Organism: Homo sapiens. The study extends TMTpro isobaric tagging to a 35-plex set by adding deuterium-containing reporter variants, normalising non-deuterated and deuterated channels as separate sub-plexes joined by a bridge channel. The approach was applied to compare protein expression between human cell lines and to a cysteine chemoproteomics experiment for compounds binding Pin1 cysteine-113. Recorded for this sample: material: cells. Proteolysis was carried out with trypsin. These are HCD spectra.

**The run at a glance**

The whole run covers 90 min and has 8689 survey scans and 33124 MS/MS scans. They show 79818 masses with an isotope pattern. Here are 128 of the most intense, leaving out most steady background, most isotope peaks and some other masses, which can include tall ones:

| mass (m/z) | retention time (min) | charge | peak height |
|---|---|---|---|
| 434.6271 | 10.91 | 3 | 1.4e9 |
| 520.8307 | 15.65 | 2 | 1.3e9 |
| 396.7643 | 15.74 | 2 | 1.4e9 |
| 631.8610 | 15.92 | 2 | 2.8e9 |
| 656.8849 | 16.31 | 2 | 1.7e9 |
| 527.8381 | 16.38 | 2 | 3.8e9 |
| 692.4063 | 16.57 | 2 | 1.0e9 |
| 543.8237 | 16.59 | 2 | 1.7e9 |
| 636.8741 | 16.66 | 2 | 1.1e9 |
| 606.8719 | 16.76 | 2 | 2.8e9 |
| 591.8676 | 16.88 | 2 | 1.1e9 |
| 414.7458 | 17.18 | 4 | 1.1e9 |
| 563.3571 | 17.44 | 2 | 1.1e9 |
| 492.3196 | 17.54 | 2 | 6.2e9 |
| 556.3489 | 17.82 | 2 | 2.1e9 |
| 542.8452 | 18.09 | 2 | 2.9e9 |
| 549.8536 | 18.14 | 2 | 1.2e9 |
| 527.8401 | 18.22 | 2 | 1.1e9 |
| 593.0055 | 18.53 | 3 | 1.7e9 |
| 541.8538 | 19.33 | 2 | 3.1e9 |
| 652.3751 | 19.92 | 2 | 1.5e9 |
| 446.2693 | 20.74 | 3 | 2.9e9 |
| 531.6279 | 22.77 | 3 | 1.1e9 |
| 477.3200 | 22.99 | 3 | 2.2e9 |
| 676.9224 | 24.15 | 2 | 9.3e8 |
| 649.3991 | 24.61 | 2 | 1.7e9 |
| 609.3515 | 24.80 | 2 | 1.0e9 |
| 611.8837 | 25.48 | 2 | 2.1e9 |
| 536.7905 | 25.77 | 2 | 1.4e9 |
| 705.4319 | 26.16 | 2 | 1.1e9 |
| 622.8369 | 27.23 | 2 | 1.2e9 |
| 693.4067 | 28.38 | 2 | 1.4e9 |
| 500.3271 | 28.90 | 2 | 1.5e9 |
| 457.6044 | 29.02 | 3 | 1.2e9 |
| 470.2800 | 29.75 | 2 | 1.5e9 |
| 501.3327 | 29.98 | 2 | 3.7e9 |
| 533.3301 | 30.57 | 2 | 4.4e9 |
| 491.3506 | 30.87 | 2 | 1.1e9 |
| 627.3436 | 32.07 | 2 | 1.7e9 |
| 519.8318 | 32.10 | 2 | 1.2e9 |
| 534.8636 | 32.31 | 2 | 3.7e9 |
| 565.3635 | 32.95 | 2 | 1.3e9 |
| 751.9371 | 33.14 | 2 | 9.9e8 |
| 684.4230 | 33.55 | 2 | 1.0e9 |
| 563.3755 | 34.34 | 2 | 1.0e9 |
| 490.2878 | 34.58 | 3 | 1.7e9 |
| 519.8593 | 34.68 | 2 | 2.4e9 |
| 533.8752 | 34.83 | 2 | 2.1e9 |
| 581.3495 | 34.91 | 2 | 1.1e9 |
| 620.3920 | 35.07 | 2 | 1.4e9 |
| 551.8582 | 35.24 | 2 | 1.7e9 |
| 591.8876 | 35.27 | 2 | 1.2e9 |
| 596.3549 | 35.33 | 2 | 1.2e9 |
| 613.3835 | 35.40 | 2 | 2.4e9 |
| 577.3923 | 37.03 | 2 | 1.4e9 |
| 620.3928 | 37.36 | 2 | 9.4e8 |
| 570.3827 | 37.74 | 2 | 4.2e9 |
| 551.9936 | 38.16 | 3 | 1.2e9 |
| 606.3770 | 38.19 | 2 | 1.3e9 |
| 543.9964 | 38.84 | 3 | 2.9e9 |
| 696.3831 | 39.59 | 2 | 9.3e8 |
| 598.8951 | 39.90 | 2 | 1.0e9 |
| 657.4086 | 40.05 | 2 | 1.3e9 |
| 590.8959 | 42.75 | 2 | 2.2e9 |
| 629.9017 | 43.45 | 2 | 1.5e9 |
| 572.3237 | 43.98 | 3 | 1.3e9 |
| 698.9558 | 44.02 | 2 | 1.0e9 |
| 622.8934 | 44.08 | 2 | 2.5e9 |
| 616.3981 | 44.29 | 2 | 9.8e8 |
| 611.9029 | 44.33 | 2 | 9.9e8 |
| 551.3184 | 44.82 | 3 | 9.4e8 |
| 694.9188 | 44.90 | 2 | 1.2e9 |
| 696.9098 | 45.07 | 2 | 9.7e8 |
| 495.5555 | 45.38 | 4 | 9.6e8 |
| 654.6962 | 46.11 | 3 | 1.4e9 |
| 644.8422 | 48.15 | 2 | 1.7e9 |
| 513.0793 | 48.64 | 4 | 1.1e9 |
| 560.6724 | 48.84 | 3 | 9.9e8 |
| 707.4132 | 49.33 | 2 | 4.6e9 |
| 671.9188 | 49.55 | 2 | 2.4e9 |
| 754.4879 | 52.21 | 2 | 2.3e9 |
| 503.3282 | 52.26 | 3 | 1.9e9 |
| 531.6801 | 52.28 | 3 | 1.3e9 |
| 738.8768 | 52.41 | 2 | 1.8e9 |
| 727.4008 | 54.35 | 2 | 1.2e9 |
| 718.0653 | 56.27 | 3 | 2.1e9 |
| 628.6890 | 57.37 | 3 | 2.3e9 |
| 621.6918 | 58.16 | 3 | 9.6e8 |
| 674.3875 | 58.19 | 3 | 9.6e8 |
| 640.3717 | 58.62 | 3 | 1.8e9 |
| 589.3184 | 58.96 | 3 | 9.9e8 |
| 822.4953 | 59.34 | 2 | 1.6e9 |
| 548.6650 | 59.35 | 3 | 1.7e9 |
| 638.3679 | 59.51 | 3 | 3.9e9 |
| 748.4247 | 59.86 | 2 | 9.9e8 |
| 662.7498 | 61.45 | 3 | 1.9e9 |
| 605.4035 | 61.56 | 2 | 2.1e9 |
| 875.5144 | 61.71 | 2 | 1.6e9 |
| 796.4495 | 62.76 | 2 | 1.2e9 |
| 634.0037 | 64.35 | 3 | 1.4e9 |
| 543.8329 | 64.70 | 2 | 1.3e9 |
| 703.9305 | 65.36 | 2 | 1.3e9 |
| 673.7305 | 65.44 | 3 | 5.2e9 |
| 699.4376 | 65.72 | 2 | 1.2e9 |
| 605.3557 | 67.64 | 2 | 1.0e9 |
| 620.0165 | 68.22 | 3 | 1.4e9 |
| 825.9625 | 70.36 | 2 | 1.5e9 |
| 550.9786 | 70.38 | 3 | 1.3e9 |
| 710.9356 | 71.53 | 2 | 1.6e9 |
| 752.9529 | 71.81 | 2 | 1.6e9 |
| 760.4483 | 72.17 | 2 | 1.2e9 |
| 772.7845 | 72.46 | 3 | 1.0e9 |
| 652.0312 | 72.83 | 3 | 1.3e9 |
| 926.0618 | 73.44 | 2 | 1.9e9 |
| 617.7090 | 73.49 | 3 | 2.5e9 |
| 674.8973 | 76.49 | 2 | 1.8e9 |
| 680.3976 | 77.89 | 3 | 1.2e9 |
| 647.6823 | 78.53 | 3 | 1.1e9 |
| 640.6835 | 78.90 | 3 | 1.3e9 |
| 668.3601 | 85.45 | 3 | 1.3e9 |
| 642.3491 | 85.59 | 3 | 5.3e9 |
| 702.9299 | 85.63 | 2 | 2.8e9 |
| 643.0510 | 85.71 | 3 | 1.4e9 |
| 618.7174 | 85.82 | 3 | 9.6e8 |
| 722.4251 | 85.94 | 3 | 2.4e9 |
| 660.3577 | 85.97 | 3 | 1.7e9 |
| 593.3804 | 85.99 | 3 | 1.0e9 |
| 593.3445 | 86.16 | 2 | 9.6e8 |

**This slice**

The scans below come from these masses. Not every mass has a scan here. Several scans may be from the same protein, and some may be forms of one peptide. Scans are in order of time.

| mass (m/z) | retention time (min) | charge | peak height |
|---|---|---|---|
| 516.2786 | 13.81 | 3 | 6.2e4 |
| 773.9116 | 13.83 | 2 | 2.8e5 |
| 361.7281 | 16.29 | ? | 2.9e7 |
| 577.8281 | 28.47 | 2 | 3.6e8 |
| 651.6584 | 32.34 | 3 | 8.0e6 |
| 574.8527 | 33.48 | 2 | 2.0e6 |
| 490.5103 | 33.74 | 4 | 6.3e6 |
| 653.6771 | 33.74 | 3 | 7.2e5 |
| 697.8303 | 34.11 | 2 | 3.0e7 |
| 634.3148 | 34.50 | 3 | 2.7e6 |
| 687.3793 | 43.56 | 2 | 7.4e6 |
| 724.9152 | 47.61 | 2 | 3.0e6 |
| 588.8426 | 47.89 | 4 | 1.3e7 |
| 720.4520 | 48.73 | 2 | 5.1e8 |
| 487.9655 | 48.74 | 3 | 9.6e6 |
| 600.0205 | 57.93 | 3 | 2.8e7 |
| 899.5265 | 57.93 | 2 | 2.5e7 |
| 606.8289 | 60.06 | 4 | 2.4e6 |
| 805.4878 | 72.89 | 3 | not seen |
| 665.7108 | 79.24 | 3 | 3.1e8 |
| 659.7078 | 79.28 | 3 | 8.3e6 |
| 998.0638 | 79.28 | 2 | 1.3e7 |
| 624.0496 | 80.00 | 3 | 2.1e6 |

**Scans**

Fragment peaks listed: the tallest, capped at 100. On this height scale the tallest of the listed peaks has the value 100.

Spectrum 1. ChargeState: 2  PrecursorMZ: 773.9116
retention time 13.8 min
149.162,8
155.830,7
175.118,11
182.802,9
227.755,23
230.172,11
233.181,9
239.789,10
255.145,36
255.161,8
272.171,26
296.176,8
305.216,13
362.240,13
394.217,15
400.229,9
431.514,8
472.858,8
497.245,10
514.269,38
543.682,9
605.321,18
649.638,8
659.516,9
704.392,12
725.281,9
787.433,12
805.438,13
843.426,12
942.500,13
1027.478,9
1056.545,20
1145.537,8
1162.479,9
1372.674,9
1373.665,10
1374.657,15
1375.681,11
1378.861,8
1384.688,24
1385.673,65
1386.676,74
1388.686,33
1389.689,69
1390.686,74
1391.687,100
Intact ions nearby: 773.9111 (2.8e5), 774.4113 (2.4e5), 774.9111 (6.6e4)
Fragment annotation: y1 +R (175.118) | y2 +P (272.171) | y3 +Q (400.229) | y4 +N (514.269) | y7 +TVE (843.426) | y8 +V (942.500) | y9 +N (1056.545) | b1 +[TMTpro]-G (362.240) | b3 +EN (605.321) | b4 +V (704.392) | b5 +T (805.438) | y2-NH3 (255.145) | y4-NH3 (497.245) | b5-H2O (787.433) | cleaved tag (305.216)
Sequence: [TMTpro]-GENVTVENQPR, probability 99%
From: Exocyst complex component 4 (EXOC4, Q96A65)

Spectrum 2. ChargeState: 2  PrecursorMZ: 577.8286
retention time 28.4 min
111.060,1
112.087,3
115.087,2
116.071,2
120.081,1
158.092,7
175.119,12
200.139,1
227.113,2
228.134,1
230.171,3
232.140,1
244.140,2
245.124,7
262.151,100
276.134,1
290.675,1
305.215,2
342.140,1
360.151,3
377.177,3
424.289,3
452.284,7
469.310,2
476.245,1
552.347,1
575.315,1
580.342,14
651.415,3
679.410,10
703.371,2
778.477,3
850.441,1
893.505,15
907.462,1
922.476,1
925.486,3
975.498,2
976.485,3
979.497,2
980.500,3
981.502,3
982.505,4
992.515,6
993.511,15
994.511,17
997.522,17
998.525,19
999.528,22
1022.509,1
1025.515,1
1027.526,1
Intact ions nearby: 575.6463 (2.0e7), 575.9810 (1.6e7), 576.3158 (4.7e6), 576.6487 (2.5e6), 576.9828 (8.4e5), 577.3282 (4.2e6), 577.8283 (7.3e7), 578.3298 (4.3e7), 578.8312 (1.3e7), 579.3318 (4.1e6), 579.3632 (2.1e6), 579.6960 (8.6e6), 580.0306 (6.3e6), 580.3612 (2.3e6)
Fragment annotation: y1 +R (175.119) | y2 +S (262.151) | y3 +D (377.177) | y4 +V (476.245) | y5 +V (575.315) | y6 +Q (703.371) | b1 +[TMTpro]-F (452.284) | b2 +Q (580.342) | b3 +V (679.410) | b4 +V (778.477) | b5 +D (893.505) | y1-NH3 (158.092) | y2-H2O (244.140) | y2-NH3 (245.124) | y3-NH3 (360.151) | a1 (424.289) | a2 (552.347) | a3 (651.415) | int QV-CO (200.139) | int QV (228.134) | imm R-NH3 (112.087) | imm F (120.081) | cleaved tag (305.215)
Sequence: [TMTpro]-FQVVDSR, probability 99%
From: 3-mercaptopyruvate sulfurtransferase (MPST, P25325)

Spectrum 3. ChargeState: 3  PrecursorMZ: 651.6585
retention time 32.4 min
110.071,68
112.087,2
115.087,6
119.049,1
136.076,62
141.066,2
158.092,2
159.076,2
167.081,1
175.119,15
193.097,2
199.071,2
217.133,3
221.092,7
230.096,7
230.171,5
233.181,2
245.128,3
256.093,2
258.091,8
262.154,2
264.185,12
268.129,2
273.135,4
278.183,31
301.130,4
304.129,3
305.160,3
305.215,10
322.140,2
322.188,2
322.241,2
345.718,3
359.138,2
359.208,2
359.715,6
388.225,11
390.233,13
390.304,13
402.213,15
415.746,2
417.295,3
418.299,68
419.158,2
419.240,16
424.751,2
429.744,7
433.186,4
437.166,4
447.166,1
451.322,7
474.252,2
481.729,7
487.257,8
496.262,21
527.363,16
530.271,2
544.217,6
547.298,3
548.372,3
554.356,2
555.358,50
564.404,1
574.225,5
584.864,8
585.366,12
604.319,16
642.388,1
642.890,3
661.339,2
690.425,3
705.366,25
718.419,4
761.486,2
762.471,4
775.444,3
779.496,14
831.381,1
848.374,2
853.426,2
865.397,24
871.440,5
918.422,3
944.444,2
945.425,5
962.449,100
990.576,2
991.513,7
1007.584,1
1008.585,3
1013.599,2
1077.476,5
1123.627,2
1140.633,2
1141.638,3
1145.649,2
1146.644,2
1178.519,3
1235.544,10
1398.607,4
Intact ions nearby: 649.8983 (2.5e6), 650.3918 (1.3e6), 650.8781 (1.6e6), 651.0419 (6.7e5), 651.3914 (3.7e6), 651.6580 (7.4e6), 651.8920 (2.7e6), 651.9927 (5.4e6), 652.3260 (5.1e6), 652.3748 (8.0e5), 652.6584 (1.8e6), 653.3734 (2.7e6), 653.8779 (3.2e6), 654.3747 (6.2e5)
Fragment annotation: y1 +R (175.119) | y2 +F (322.188) | y3 +P (419.240) | y4 +Q (547.298) | y5 +G (604.319) | y6 +T (705.366) | y7 +C[Carbamidomethyl] (865.397) | y8 +P (962.449) | y8++ (481.729) | y9 +D (1077.476) | y10 +T (1178.519) | y11 +G (1235.544) | y12 +Y (1398.607) | b1 +[TMTpro]-L (418.299) | b2 +H (555.358) | b2++ (278.183) | b3 +Y (718.419) | b3++ (359.715) | b4 +G (775.444) | b4++ (388.225) | b6 +TD (991.513) | b6++ (496.262) | y1-NH3 (158.092) | y2-NH3 (305.160) | y3-NH3 (402.213) | y4-NH3 (530.271) | y7-NH3 (848.374) | y8-H2O (944.444) | y8-NH3 (945.425) | b5-H2O++ (429.744) | b6-H2O++ (487.257) | a1 (390.304) | a2 (527.363) | a3 (690.425) | int GT-H2O (141.066) | int GT (159.076) | int YG-CO (193.097) | int PF-CO (217.133) | int YG (221.092) | int PC[Carbamidomethyl]-CO (230.096) | int PF (245.128) | int PC[Carbamidomethyl] (258.091) | int HY-CO (273.135) | int HY (301.130) | int YGT-H2O (304.129) | int YGT (322.140) | int PC[Carbamidomethyl]T (359.138) | int YGTD (437.166) | int C[Carbamidomethyl]TGQ (447.166) | int PC[Carbamidomethyl]TGQ (544.217) | imm H (110.071) | imm R-NH3 (112.087) | imm Y (136.076) | cleaved tag (305.215)
Sequence: [TMTpro]-LHYGTDPC[Carbamidomethyl]TGQPFR, probability 99%
From: FAD synthase (FLAD1, Q8NFF5)

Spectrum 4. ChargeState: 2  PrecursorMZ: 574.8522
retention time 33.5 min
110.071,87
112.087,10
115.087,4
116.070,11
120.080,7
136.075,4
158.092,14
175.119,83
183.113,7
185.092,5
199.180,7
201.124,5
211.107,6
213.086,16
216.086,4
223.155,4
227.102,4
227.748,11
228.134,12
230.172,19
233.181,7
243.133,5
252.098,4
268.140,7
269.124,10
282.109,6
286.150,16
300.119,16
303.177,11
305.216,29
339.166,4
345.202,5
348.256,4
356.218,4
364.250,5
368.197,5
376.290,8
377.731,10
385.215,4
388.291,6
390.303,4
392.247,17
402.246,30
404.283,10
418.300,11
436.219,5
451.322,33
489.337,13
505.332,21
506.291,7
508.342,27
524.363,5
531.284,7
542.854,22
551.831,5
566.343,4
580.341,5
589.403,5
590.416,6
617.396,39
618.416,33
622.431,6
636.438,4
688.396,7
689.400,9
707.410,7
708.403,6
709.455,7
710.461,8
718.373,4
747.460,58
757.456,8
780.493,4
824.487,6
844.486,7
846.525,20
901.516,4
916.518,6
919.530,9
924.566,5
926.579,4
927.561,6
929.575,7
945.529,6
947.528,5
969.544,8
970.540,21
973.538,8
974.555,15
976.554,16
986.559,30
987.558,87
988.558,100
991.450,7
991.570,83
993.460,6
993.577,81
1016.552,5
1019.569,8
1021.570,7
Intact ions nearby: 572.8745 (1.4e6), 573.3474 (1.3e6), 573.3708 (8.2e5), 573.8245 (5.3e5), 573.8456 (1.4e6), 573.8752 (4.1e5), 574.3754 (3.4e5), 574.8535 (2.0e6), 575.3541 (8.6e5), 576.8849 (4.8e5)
Fragment annotation: y1 +R (175.119) | y2 +Q (303.177) | y3 +V (402.246) | y4 +E (531.284) | y6 +LL (757.456) | b1 +[TMTpro]-S (392.247) | b2 +L (505.332) | b3 +L (618.416) | b4 +E (747.460) | b5 +V (846.525) | y1-NH3 (158.092) | y2-NH3 (286.150) | y3-NH3 (385.215) | a1 (364.250) | a3 (590.416) | p-NH3++ (566.343) | int LLE (356.218) | imm R-NH3 (112.087) | cleaved tag (305.216)
Sequence: [TMTpro]-SLLEVQR, probability 98%
From: Protein moonraker (KIAA0753, Q2KHM9)

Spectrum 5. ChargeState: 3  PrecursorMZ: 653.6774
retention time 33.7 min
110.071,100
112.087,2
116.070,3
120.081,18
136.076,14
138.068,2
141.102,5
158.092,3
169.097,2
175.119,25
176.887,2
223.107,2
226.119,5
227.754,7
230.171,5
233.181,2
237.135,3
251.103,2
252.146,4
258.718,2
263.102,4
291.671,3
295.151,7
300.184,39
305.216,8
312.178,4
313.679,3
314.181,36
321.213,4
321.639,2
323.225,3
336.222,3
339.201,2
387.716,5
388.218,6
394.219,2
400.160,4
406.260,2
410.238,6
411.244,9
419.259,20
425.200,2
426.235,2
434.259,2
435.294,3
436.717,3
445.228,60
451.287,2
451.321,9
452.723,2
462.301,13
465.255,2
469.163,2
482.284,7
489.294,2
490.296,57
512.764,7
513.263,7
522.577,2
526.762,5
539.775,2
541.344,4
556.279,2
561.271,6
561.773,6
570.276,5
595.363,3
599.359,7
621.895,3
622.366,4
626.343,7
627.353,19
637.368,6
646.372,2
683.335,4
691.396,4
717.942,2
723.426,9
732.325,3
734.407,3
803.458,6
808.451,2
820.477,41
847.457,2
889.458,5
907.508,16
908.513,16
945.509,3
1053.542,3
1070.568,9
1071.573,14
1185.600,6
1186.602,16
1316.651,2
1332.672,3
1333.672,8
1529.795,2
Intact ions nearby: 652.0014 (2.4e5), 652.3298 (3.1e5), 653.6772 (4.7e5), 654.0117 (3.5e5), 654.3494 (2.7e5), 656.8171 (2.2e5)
Fragment annotation: y1 +R (175.119) | y2 +H (312.178) | y3 +V (411.244) | y4 +A (482.284) | y5 +L (595.363) | y7 +AG (723.426) | y8 +P (820.477) | y9 +S (907.508) | y10 +Y (1070.568) | y11 +D (1185.600) | y12 +F (1332.672) | b1 +[TMTpro]-N (419.259) | b2 +A (490.296) | b3 +H (627.353) | b3++ (314.181) | b4++ +F (387.716) | b5 +D (889.458) | b5++ (445.228) | b6++ +Y (526.762) | b7++ +S (570.276) | y1-NH3 (158.092) | y2-NH3 (295.151) | y3-NH3 (394.219) | y4-NH3 (465.255) | y8-NH3 (803.458) | y10-NH3 (1053.542) | b5-NH3++ (436.717) | b7-H2O++ (561.271) | a2 (462.301) | a3 (599.359) | int PA-CO (141.102) | int PA (169.097) | int YS-CO (223.107) | int PAG (226.119) | int VH (237.135) | int YS (251.103) | int FD (263.102) | int PAGL (339.201) | int HFD (400.160) | int PAGLA (410.238) | imm H (110.071) | imm R-NH3 (112.087) | imm F (120.081) | imm Y (136.076) | cleaved tag (305.216) | b7-H2O++ iso1 (561.773) | y9 iso1 (908.513)
Sequence: [TMTpro]-NAHFDYSPAGLAVHR, probability 99%
From: Headcase protein homolog (HECA, Q9UBI9)

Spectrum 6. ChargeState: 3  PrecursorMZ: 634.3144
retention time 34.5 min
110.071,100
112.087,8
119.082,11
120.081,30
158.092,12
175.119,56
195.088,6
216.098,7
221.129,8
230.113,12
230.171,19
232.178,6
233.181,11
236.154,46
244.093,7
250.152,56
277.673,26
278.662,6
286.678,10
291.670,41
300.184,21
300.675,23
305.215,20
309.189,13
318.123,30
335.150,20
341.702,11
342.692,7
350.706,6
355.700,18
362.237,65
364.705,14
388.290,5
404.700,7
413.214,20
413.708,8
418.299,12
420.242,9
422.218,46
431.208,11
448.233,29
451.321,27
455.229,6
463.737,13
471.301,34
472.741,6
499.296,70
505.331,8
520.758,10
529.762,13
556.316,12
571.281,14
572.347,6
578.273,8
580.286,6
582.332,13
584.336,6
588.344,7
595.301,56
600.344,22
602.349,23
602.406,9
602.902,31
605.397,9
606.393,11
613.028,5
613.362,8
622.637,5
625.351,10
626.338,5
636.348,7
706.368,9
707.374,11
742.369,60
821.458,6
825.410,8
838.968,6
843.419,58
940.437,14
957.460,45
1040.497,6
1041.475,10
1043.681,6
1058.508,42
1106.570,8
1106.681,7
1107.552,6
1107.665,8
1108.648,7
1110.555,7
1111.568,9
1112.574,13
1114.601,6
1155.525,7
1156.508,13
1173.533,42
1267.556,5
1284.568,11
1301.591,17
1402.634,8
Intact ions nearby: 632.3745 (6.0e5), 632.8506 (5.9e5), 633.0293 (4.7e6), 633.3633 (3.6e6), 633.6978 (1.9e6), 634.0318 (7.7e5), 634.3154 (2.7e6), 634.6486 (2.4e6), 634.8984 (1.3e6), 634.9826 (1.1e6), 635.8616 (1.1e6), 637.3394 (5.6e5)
Fragment annotation: y1 +R (175.119) | y2 +C[Carbamidomethyl] (335.150) | y3 +L (448.233) | y4 +F (595.301) | y5 +F (742.369) | y7 +NT (957.460) | y9 +DT (1173.533) | y10 +Q (1301.591) | y11 +T (1402.634) | b1 +[TMTpro]-G (362.237) | b2 +H (499.296) | b2++ (250.152) | b3 +T (600.344) | b3++ (300.675) | b4++ +Q (364.705) | b5 +D (843.419) | b5++ (422.218) | b6++ +T (472.741) | b7 +N (1058.508) | b7++ (529.762) | b8++ +T (580.286) | y1-NH3 (158.092) | y2-NH3 (318.123) | y3-NH3 (431.208) | y4-NH3 (578.273) | y7-NH3 (940.437) | y9-H2O (1155.525) | y9-NH3 (1156.508) | y10-NH3 (1284.568) | b3-H2O (582.332) | b3-H2O++ (291.670) | b4-H2O++ (355.700) | b5-H2O (825.410) | b5-H2O++ (413.214) | b5-NH3++ (413.708) | b6-H2O++ (463.737) | b7-H2O (1040.497) | b7-H2O++ (520.758) | b8-H2O++ (571.281) | a2 (471.301) | a3 (572.347) | int TN (216.098) | int TQ (230.113) | int QD (244.093) | imm H (110.071) | imm R-NH3 (112.087) | imm F (120.081) | cleaved tag (305.215)
Sequence: [TMTpro]-GHTQDTNTFFLC[Carbamidomethyl]R, probability 99%
From: FAD synthase (FLAD1, Q8NFF5)

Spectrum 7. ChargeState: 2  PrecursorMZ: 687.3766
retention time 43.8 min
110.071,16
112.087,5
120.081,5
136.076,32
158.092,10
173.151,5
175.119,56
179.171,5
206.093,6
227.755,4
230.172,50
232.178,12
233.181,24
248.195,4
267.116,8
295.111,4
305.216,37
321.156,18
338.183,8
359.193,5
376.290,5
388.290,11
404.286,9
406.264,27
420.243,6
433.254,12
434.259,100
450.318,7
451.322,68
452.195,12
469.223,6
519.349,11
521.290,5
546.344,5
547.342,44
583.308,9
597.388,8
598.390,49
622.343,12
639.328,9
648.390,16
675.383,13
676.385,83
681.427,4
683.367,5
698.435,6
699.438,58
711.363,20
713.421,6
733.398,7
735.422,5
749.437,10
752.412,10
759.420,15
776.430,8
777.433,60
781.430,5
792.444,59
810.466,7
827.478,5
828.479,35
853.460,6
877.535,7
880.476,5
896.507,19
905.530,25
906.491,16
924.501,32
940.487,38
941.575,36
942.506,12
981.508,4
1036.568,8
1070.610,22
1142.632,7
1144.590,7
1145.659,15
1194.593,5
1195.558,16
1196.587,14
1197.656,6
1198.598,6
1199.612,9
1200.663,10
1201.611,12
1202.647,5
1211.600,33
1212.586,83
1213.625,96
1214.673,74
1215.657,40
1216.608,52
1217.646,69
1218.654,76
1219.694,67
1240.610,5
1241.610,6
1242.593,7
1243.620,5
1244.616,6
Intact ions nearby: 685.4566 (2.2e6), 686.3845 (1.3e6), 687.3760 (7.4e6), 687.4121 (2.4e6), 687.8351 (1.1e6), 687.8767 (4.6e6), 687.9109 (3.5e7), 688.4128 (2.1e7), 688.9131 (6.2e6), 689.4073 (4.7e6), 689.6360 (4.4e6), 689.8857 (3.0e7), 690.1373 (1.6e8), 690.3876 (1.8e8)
Fragment annotation: y1 +R (175.119) | y2 +Y (338.183) | y3 +M (469.223) | y5 +GI (639.328) | y6 +L (752.412) | y7 +T (853.460) | y8 +S (940.487) | b1 +[TMTpro]-E (434.259) | b2 +S (521.290) | b3 +T (622.343) | b4 +L (735.422) | b5 +G (792.444) | b6 +I (905.530) | b7 +M (1036.568) | y1-NH3 (158.092) | y2-NH3 (321.156) | y3-NH3 (452.195) | a1 (406.264) | a6 (877.535) | int STLG (359.193) | imm R-NH3 (112.087) | imm Y (136.076) | cleaved tag (305.216)
Sequence: [TMTpro]-ESTLGIMYR, probability 99%
From: Integrator complex subunit 8 (INTS8, Q75QN2)

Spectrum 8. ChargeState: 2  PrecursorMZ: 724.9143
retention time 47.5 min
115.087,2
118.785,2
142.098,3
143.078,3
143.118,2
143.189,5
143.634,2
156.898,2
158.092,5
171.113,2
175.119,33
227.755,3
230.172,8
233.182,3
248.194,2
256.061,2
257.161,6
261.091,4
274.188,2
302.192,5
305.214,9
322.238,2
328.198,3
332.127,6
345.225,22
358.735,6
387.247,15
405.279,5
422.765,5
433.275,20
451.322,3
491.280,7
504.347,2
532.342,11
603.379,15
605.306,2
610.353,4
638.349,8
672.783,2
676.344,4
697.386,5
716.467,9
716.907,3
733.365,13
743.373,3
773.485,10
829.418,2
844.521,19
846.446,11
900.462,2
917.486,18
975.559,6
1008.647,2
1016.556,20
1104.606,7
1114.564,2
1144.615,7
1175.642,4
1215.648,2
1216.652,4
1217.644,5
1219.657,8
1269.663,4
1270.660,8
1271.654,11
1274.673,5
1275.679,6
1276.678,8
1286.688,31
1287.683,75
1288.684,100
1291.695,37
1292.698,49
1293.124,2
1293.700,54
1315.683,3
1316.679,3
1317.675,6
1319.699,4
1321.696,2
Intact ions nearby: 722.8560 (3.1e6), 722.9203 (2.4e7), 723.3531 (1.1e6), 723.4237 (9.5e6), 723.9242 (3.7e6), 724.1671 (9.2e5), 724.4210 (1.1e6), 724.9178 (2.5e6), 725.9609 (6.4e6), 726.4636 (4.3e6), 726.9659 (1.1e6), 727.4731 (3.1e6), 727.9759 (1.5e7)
Fragment annotation: y1 +R (175.119) | y2 +V (274.188) | y3 +A (345.225) | y5 +ME (605.306) | y6 +A (676.344) | y7 +G (733.365) | y8 +L (846.446) | y9 +A (917.486) | y10 +V (1016.556) | b1 +[TMTpro]-Q (433.275) | b2 +V (532.342) | b3 +A (603.379) | b4 +L (716.467) | b5 +G (773.485) | b6 +A (844.521) | b7 +M (975.559) | b8 +E (1104.606) | b9 +A (1175.642) | y1-NH3 (158.092) | y2-NH3 (257.161) | y3-NH3 (328.198) | y8-NH3 (829.418) | y9-NH3 (900.462) | a1 (405.279) | a2 (504.347) | int AME (332.127) | cleaved tag (305.214)
Sequence: [TMTpro]-QVALGAMEAVR, probability 99%
From: Mitochondrial glutathione transporter SLC25A39 (SLC25A39, Q9BZJ4)

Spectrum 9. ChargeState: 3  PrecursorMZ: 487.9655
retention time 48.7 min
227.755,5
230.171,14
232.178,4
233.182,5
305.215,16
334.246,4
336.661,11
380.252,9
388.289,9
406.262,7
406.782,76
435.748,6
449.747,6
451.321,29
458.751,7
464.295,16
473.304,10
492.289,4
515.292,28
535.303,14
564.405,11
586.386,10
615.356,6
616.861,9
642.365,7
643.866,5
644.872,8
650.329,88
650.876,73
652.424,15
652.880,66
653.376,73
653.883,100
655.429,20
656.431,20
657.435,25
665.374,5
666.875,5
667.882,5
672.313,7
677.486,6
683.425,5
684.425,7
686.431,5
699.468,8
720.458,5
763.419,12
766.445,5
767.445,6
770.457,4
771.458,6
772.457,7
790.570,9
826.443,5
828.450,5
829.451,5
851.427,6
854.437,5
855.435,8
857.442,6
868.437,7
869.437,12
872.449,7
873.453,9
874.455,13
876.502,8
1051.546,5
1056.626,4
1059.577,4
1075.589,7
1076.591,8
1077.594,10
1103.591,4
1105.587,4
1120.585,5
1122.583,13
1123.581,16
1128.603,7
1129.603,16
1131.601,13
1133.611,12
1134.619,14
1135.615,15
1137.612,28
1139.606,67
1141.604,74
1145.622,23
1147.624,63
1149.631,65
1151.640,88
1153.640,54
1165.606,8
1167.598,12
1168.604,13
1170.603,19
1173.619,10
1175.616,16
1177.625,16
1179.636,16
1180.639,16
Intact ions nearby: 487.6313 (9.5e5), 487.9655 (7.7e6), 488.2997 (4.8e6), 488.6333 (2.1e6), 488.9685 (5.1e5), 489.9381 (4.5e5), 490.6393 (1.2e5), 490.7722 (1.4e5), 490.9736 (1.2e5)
Fragment annotation: -
Sequence: no peptide assigned

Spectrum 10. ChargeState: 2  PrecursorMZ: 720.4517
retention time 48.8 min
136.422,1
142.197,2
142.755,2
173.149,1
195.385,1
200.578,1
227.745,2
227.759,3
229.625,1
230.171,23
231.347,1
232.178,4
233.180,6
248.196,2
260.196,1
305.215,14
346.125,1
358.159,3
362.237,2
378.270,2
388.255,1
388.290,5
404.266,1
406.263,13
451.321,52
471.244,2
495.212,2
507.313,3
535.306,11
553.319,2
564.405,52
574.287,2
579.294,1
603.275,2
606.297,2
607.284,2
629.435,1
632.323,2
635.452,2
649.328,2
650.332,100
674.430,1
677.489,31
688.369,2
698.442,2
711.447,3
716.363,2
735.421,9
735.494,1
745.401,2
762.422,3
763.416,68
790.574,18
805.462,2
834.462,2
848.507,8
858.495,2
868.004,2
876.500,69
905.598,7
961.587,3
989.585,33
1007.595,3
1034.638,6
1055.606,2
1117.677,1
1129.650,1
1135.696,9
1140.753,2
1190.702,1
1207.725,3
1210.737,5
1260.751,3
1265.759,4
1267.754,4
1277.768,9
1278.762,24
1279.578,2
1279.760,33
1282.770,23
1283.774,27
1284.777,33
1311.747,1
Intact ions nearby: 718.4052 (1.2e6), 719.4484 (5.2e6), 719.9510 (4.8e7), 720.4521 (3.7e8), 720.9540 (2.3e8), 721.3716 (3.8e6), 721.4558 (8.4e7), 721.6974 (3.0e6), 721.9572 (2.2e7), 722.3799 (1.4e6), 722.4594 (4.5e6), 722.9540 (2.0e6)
Fragment annotation: y1 +K[TMTpro] (451.321) | y2 +I (564.405) | y3 +I (677.489) | y4 +I (790.574) | y5 +D (905.598) | y6 +E (1034.638) | b1 +[TMTpro]-T (406.263) | b2 +E (535.306) | b3 +D (650.332) | b4 +I (763.416) | b5 +I (876.500) | b6 +I (989.585) | b3-H2O (632.323) | b4-H2O (745.401) | b5-H2O (858.495) | a1 (378.270) | a2 (507.313) | a4 (735.421) | a5 (848.507) | a6 (961.587) | p-H2O++ (711.447) | int EDI (358.159) | int EDII (471.244) | cleaved tag (305.215)
Sequence: [TMTpro]-TEDIIIK[TMTpro], probability 70%; [TMTpro]-TEDILLK[TMTpro], probability 25%
From: Leucine--tRNA ligase, cytoplasmic (LARS1, Q9P2J5) (or a close relative)

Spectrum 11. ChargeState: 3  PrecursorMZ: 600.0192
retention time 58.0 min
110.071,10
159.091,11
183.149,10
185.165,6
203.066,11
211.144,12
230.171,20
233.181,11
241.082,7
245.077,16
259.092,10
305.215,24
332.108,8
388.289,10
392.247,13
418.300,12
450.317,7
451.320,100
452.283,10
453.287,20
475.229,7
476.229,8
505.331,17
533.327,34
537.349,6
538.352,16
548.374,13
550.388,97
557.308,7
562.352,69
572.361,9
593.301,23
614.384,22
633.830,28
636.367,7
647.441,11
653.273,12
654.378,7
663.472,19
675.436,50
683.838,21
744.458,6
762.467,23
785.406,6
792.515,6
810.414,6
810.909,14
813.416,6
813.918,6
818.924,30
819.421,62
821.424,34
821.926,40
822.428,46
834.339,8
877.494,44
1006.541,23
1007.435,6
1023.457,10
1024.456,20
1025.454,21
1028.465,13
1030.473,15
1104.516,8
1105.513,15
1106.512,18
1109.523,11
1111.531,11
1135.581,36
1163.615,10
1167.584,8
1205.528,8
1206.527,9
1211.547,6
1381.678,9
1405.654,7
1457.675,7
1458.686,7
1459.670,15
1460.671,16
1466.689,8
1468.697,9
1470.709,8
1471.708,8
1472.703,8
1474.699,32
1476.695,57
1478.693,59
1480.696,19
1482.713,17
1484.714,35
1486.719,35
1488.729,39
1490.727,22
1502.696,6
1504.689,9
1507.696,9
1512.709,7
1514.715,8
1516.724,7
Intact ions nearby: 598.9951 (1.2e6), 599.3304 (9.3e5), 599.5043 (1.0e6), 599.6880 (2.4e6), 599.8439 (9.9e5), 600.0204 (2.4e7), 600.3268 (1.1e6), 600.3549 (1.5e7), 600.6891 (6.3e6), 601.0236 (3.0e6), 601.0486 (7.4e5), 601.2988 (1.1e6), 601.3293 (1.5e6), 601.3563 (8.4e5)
Fragment annotation: y1 +K[TMTpro] (451.320) | y2 +V (550.388) | y3 +I (663.472) | y4 +E (792.515) | b1 +[TMTpro]-S (392.247) | b2 +L (505.331) | b3 +G (562.352) | b4 +L (675.436) | b5 +S (762.467) | b6 +D (877.494) | b7 +E (1006.541) | b8 +E (1135.581) | b5-H2O (744.458) | a4 (647.441) | int SDE (332.108) | cleaved tag (305.215)
Sequence: [TMTpro]-SLGLSDEEIVK[TMTpro], probability 99%
From: Leucine--tRNA ligase, cytoplasmic (LARS1, Q9P2J5)

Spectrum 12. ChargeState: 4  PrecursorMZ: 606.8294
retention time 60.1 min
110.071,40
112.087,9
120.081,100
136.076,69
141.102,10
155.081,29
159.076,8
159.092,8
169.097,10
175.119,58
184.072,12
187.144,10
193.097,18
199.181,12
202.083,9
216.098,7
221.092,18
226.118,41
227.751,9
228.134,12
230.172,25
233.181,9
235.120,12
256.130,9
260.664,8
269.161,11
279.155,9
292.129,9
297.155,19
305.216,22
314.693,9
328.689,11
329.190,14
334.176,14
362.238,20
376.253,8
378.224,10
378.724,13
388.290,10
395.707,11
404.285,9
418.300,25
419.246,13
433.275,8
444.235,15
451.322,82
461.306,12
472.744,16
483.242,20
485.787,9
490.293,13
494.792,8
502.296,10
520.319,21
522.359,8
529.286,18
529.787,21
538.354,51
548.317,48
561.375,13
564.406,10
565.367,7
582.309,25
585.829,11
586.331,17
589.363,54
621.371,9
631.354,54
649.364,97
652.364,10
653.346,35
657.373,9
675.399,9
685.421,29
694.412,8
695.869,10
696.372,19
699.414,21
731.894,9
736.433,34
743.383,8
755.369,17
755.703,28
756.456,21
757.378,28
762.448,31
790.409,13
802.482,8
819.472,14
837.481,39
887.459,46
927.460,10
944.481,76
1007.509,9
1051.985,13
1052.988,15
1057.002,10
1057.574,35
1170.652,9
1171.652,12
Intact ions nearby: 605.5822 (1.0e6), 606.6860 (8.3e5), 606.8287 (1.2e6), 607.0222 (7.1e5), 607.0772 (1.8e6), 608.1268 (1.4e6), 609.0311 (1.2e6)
Fragment annotation: y1 +R (175.119) | y4 +GNH (483.242) | y5 +V (582.309) | y6 +A (653.346) | y7 +H (790.409) | y7++ (395.707) | y8 +P (887.459) | y8++ (444.235) | y9 +G (944.481) | y9++ (472.744) | y10 +L (1057.574) | y10++ (529.286) | y11 +L (1170.652) | y11++ (585.829) | y13++ +GY (695.869) | b1 +[TMTpro]-G (362.238) | b2 +W (548.317) | b3 +T (649.364) | b4 +L (762.448) | y9-NH3 (927.460) | b3-H2O (631.354) | a2 (520.319) | a3 (621.371) | int SAG (216.098) | int AVG (228.134) | int AGY (292.129) | int GYL (334.176) | imm H (110.071) | imm R-NH3 (112.087) | imm Y (136.076) | imm W (159.092) | cleaved tag (305.216) | y10++ iso1 (529.787) | y11++ iso1 (586.331) | y11 iso1 (1171.652)
Sequence: [TMTpro]-GWTLNSAGYLLGPHAVGNHR, probability 99%
From: Galanin peptides (GAL, P22466)
Further peaks fit a co-eluting peptide: [TMTpro]-AGGVFTPGAAFSK[TMTpro] (3+, m/z 606.69): b2 (433.275) | y1 (451.322) | b3 (490.293) | y2 (538.354) | b4 (589.363) | y3 (685.421) | b5 (736.433) | y4 (756.456) | b6 (837.481)

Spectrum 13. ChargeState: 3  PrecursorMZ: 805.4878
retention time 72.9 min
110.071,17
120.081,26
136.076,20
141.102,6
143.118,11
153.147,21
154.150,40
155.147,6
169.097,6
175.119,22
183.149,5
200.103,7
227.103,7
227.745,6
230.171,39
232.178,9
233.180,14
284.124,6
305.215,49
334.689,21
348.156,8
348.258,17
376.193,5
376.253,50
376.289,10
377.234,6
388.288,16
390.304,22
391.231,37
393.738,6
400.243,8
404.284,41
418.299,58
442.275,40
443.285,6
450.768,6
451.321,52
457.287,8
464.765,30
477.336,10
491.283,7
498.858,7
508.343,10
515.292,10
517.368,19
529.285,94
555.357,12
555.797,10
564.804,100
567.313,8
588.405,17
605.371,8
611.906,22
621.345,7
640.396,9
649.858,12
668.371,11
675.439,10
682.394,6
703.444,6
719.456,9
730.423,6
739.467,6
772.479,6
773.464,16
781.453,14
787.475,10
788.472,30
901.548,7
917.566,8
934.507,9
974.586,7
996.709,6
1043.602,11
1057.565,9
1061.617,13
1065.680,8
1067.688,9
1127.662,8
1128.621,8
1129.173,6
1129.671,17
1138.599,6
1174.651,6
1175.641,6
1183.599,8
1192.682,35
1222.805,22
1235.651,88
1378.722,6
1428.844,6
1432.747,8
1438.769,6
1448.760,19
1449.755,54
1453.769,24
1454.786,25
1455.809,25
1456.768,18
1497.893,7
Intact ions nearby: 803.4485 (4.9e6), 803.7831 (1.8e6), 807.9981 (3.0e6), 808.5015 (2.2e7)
Fragment annotation: y1 +K[TMTpro] (451.321) | y3 +LK[TMTpro] (996.709) | y3++ (498.858) | y5 +PE (1222.805) | y5++ (611.906) | y8 +GSM (1497.893) | b1 +[TMTpro]-V (404.284) | b2 +I (517.368) | b3 +A (588.405) | b4 +S (675.439) | b6 +EL (917.566) | b7 +G (974.586) | b8 +S (1061.617) | b8-H2O (1043.602) | b9-H2O (1174.651) | a1 (376.289) | cleaved tag (305.215)
Sequence: [TMTpro]-VIASELGSMPELK[TMTpro]K[TMTpro], probability 90%
From: Leucine--tRNA ligase, cytoplasmic (LARS1, Q9P2J5)

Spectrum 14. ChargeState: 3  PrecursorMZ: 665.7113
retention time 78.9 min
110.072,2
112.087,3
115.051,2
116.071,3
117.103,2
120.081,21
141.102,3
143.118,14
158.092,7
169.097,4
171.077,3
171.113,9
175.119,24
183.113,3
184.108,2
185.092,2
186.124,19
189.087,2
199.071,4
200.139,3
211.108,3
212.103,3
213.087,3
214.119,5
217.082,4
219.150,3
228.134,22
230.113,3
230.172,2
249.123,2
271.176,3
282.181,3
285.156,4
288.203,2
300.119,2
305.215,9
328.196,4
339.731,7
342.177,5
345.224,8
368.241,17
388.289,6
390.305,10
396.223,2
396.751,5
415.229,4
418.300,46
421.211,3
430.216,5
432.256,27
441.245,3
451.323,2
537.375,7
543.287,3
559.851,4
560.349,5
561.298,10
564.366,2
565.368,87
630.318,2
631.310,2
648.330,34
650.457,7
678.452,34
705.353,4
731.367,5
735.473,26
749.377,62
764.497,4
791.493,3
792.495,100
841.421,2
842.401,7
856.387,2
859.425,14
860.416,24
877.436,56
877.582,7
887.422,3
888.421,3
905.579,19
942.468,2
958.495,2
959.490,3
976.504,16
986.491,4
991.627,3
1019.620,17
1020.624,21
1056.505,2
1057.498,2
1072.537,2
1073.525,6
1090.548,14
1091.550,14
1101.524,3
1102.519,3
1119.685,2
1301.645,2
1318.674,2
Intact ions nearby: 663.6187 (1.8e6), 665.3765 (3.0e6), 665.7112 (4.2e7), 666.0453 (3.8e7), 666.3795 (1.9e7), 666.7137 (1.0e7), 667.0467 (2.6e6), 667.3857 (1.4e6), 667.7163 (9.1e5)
Fragment annotation: y1 +R (175.119) | y2 +L (288.203) | y3 +G (345.224) | y4 +S (432.256) | y5 +E (561.298) | y6 +S (648.330) | y7 +T (749.377) | y8 +Q (877.436) | y9 +V (976.504) | y10 +N (1090.548) | b1 +[TMTpro]-L (418.300) | b2 +F (565.368) | b3 +I (678.452) | b4 +G (735.473) | b5 +G (792.495) | b6 +L (905.579) | b7 +N (1019.620) | y1-NH3 (158.092) | y2-NH3 (271.176) | y3-NH3 (328.196) | y4-NH3 (415.229) | y5-H2O (543.287) | y6-H2O (630.318) | y6-NH3 (631.310) | y7-H2O (731.367) | y8-H2O (859.425) | y8-NH3 (860.416) | y8-H2O++ (430.216) | y9-H2O (958.495) | y10-H2O (1072.537) | y10-NH3 (1073.525) | a1 (390.305) | a2 (537.375) | a3 (650.457) | a5 (764.497) | a6 (877.582) | a7 (991.627) | int GG (115.051) | int IG-CO (143.118) | int TS-H2O (171.077) | int IG (171.113) | int NV-CO (186.124) | int TS (189.087) | int SE-H2O (199.071) | int LN-CO (200.139) | int QT-H2O (212.103) | int NV (214.119) | int SE (217.082) | int LN (228.134) | int QT (230.113) | int GLN (285.156) | int NVQ (342.177) | imm R-NH3 (112.087) | imm F (120.081) | cleaved tag (305.215) | b7 iso1 (1020.624) | y10 iso1 (1091.550)
Sequence: [TMTpro]-LFIGGLNVQTSESGLR, probability 99%
From: Heterogeneous nuclear ribonucleoprotein A0 (HNRNPA0, Q13151)

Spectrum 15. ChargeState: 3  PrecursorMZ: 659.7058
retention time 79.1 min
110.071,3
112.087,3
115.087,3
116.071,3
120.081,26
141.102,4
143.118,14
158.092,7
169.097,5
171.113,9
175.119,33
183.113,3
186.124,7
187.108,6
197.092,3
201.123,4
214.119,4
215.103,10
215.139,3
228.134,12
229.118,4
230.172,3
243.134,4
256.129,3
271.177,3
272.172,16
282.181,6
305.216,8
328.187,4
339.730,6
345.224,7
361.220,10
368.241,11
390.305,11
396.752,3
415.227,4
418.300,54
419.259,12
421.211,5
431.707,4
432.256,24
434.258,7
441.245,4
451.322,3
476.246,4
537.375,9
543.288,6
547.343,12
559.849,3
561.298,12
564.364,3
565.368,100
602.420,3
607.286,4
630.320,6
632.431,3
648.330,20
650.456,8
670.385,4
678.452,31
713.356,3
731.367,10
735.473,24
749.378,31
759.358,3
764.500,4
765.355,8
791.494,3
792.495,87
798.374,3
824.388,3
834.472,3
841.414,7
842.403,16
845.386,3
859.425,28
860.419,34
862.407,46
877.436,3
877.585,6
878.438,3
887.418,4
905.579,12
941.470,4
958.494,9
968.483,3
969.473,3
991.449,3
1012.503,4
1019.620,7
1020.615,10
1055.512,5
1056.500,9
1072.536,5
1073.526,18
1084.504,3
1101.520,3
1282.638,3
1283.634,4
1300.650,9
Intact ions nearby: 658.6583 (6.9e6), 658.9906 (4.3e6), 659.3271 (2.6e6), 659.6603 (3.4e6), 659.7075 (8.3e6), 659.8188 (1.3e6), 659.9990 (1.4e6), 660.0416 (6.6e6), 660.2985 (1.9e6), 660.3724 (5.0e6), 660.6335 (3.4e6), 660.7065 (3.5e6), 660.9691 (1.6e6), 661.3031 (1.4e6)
Fragment annotation: -
Sequence: no peptide assigned

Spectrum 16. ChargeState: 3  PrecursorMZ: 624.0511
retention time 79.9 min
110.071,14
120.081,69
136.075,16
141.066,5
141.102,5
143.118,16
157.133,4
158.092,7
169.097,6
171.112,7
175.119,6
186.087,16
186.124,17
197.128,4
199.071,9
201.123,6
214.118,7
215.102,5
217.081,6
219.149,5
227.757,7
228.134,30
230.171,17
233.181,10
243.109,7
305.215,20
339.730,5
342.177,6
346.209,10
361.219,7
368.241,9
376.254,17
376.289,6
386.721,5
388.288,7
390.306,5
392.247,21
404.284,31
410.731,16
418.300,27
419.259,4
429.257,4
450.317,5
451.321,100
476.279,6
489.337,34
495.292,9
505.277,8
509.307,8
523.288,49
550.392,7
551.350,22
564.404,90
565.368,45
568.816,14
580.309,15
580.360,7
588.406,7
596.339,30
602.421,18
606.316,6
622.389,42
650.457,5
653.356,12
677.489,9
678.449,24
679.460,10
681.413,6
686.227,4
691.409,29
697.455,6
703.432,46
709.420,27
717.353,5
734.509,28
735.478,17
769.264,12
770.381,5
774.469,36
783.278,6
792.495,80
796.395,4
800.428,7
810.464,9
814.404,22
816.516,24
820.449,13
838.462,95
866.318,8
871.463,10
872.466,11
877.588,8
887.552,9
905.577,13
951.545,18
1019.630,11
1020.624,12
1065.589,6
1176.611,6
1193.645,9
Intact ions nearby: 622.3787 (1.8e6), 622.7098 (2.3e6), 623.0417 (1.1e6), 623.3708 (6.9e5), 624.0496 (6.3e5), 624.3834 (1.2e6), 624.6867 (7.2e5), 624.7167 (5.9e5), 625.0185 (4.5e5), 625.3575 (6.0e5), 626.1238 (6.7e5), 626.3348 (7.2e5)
Fragment annotation: y1 +K[TMTpro] (451.321) | y2 +I (564.404) | y3 +I (677.489) | y4 +G (734.509) | b1 +[TMTpro]-V (404.284) | b2 +F (551.350) | b3 +A (622.389) | b4 +S (709.420) | b5 +E (838.462) | b6 +L (951.545) | b7 +N (1065.589) | b9 +AG (1193.645) | b4-H2O (691.409) | b5-H2O (820.449) | b9-NH3 (1176.611) | a1 (376.289) | a5 (810.464) | int NAG (243.109) | imm F (120.081) | cleaved tag (305.215)
Sequence: [TMTpro]-VFASELNAGIIK[TMTpro], probability 99%
From: Leucine--tRNA ligase, cytoplasmic (LARS1, Q9P2J5)

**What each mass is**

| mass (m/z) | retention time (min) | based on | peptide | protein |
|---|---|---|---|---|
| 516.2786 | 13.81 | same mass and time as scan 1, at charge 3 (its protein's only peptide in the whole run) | [TMTpro]-GENVTVENQPR | EXOC4 (rests on one peptide) |
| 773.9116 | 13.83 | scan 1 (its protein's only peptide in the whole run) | [TMTpro]-GENVTVENQPR | EXOC4 (rests on one peptide) |
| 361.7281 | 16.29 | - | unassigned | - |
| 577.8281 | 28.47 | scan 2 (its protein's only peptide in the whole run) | [TMTpro]-FQVVDSR | MPST (rests on one peptide) |
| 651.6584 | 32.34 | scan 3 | [TMTpro]-LHYGTDPC[Carbamidomethyl]TGQPFR | FLAD1 |
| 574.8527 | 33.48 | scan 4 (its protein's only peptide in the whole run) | [TMTpro]-SLLEVQR | KIAA0753 (rests on one peptide) |
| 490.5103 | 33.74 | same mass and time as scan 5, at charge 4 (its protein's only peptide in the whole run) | [TMTpro]-NAHFDYSPAGLAVHR | HECA (rests on one peptide) |
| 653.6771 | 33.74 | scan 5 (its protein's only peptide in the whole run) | [TMTpro]-NAHFDYSPAGLAVHR | HECA (rests on one peptide) |
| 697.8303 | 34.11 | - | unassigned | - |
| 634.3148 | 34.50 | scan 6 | [TMTpro]-GHTQDTNTFFLC[Carbamidomethyl]R | FLAD1 |
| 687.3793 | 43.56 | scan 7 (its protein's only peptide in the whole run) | [TMTpro]-ESTLGIMYR | INTS8 (rests on one peptide) |
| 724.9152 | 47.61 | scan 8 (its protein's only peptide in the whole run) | [TMTpro]-QVALGAMEAVR | SLC25A39 (rests on one peptide) |
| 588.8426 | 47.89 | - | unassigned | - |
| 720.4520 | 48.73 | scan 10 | [TMTpro]-TEDIIIK[TMTpro] (I or L uncertain) | LARS1 (or a close relative) |
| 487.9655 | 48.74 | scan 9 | unassigned | - |
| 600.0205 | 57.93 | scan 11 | [TMTpro]-SLGLSDEEIVK[TMTpro] | LARS1 |
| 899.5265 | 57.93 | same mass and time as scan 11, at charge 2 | [TMTpro]-SLGLSDEEIVK[TMTpro] | LARS1 |
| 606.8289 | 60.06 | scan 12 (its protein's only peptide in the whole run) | [TMTpro]-GWTLNSAGYLLGPHAVGNHR | GAL (rests on one peptide) |
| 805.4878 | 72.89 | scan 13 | [TMTpro]-VIASELGSMPELK[TMTpro]K[TMTpro] | LARS1 |
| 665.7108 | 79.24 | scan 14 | [TMTpro]-LFIGGLNVQTSESGLR | HNRNPA0 |
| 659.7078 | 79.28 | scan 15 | unassigned | - |
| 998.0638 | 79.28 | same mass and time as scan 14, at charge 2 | [TMTpro]-LFIGGLNVQTSESGLR | HNRNPA0 |
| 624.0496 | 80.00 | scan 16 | [TMTpro]-VFASELNAGIIK[TMTpro] | LARS1 |

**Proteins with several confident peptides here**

- Scans 3 and 6: 2 peptides of FAD synthase (FLAD1, Q8NFF5). These scans cover residues 125-137 and 229-242 of its 587 residues.
- Scans 10, 11, 13 and 16: 4 peptides of Leucine--tRNA ligase, cytoplasmic (LARS1, Q9P2J5). These scans cover residues 131-137, 163-173, 796-807 and 971-984 of its 1176 residues. 1 of the peptides could also come from a close relative.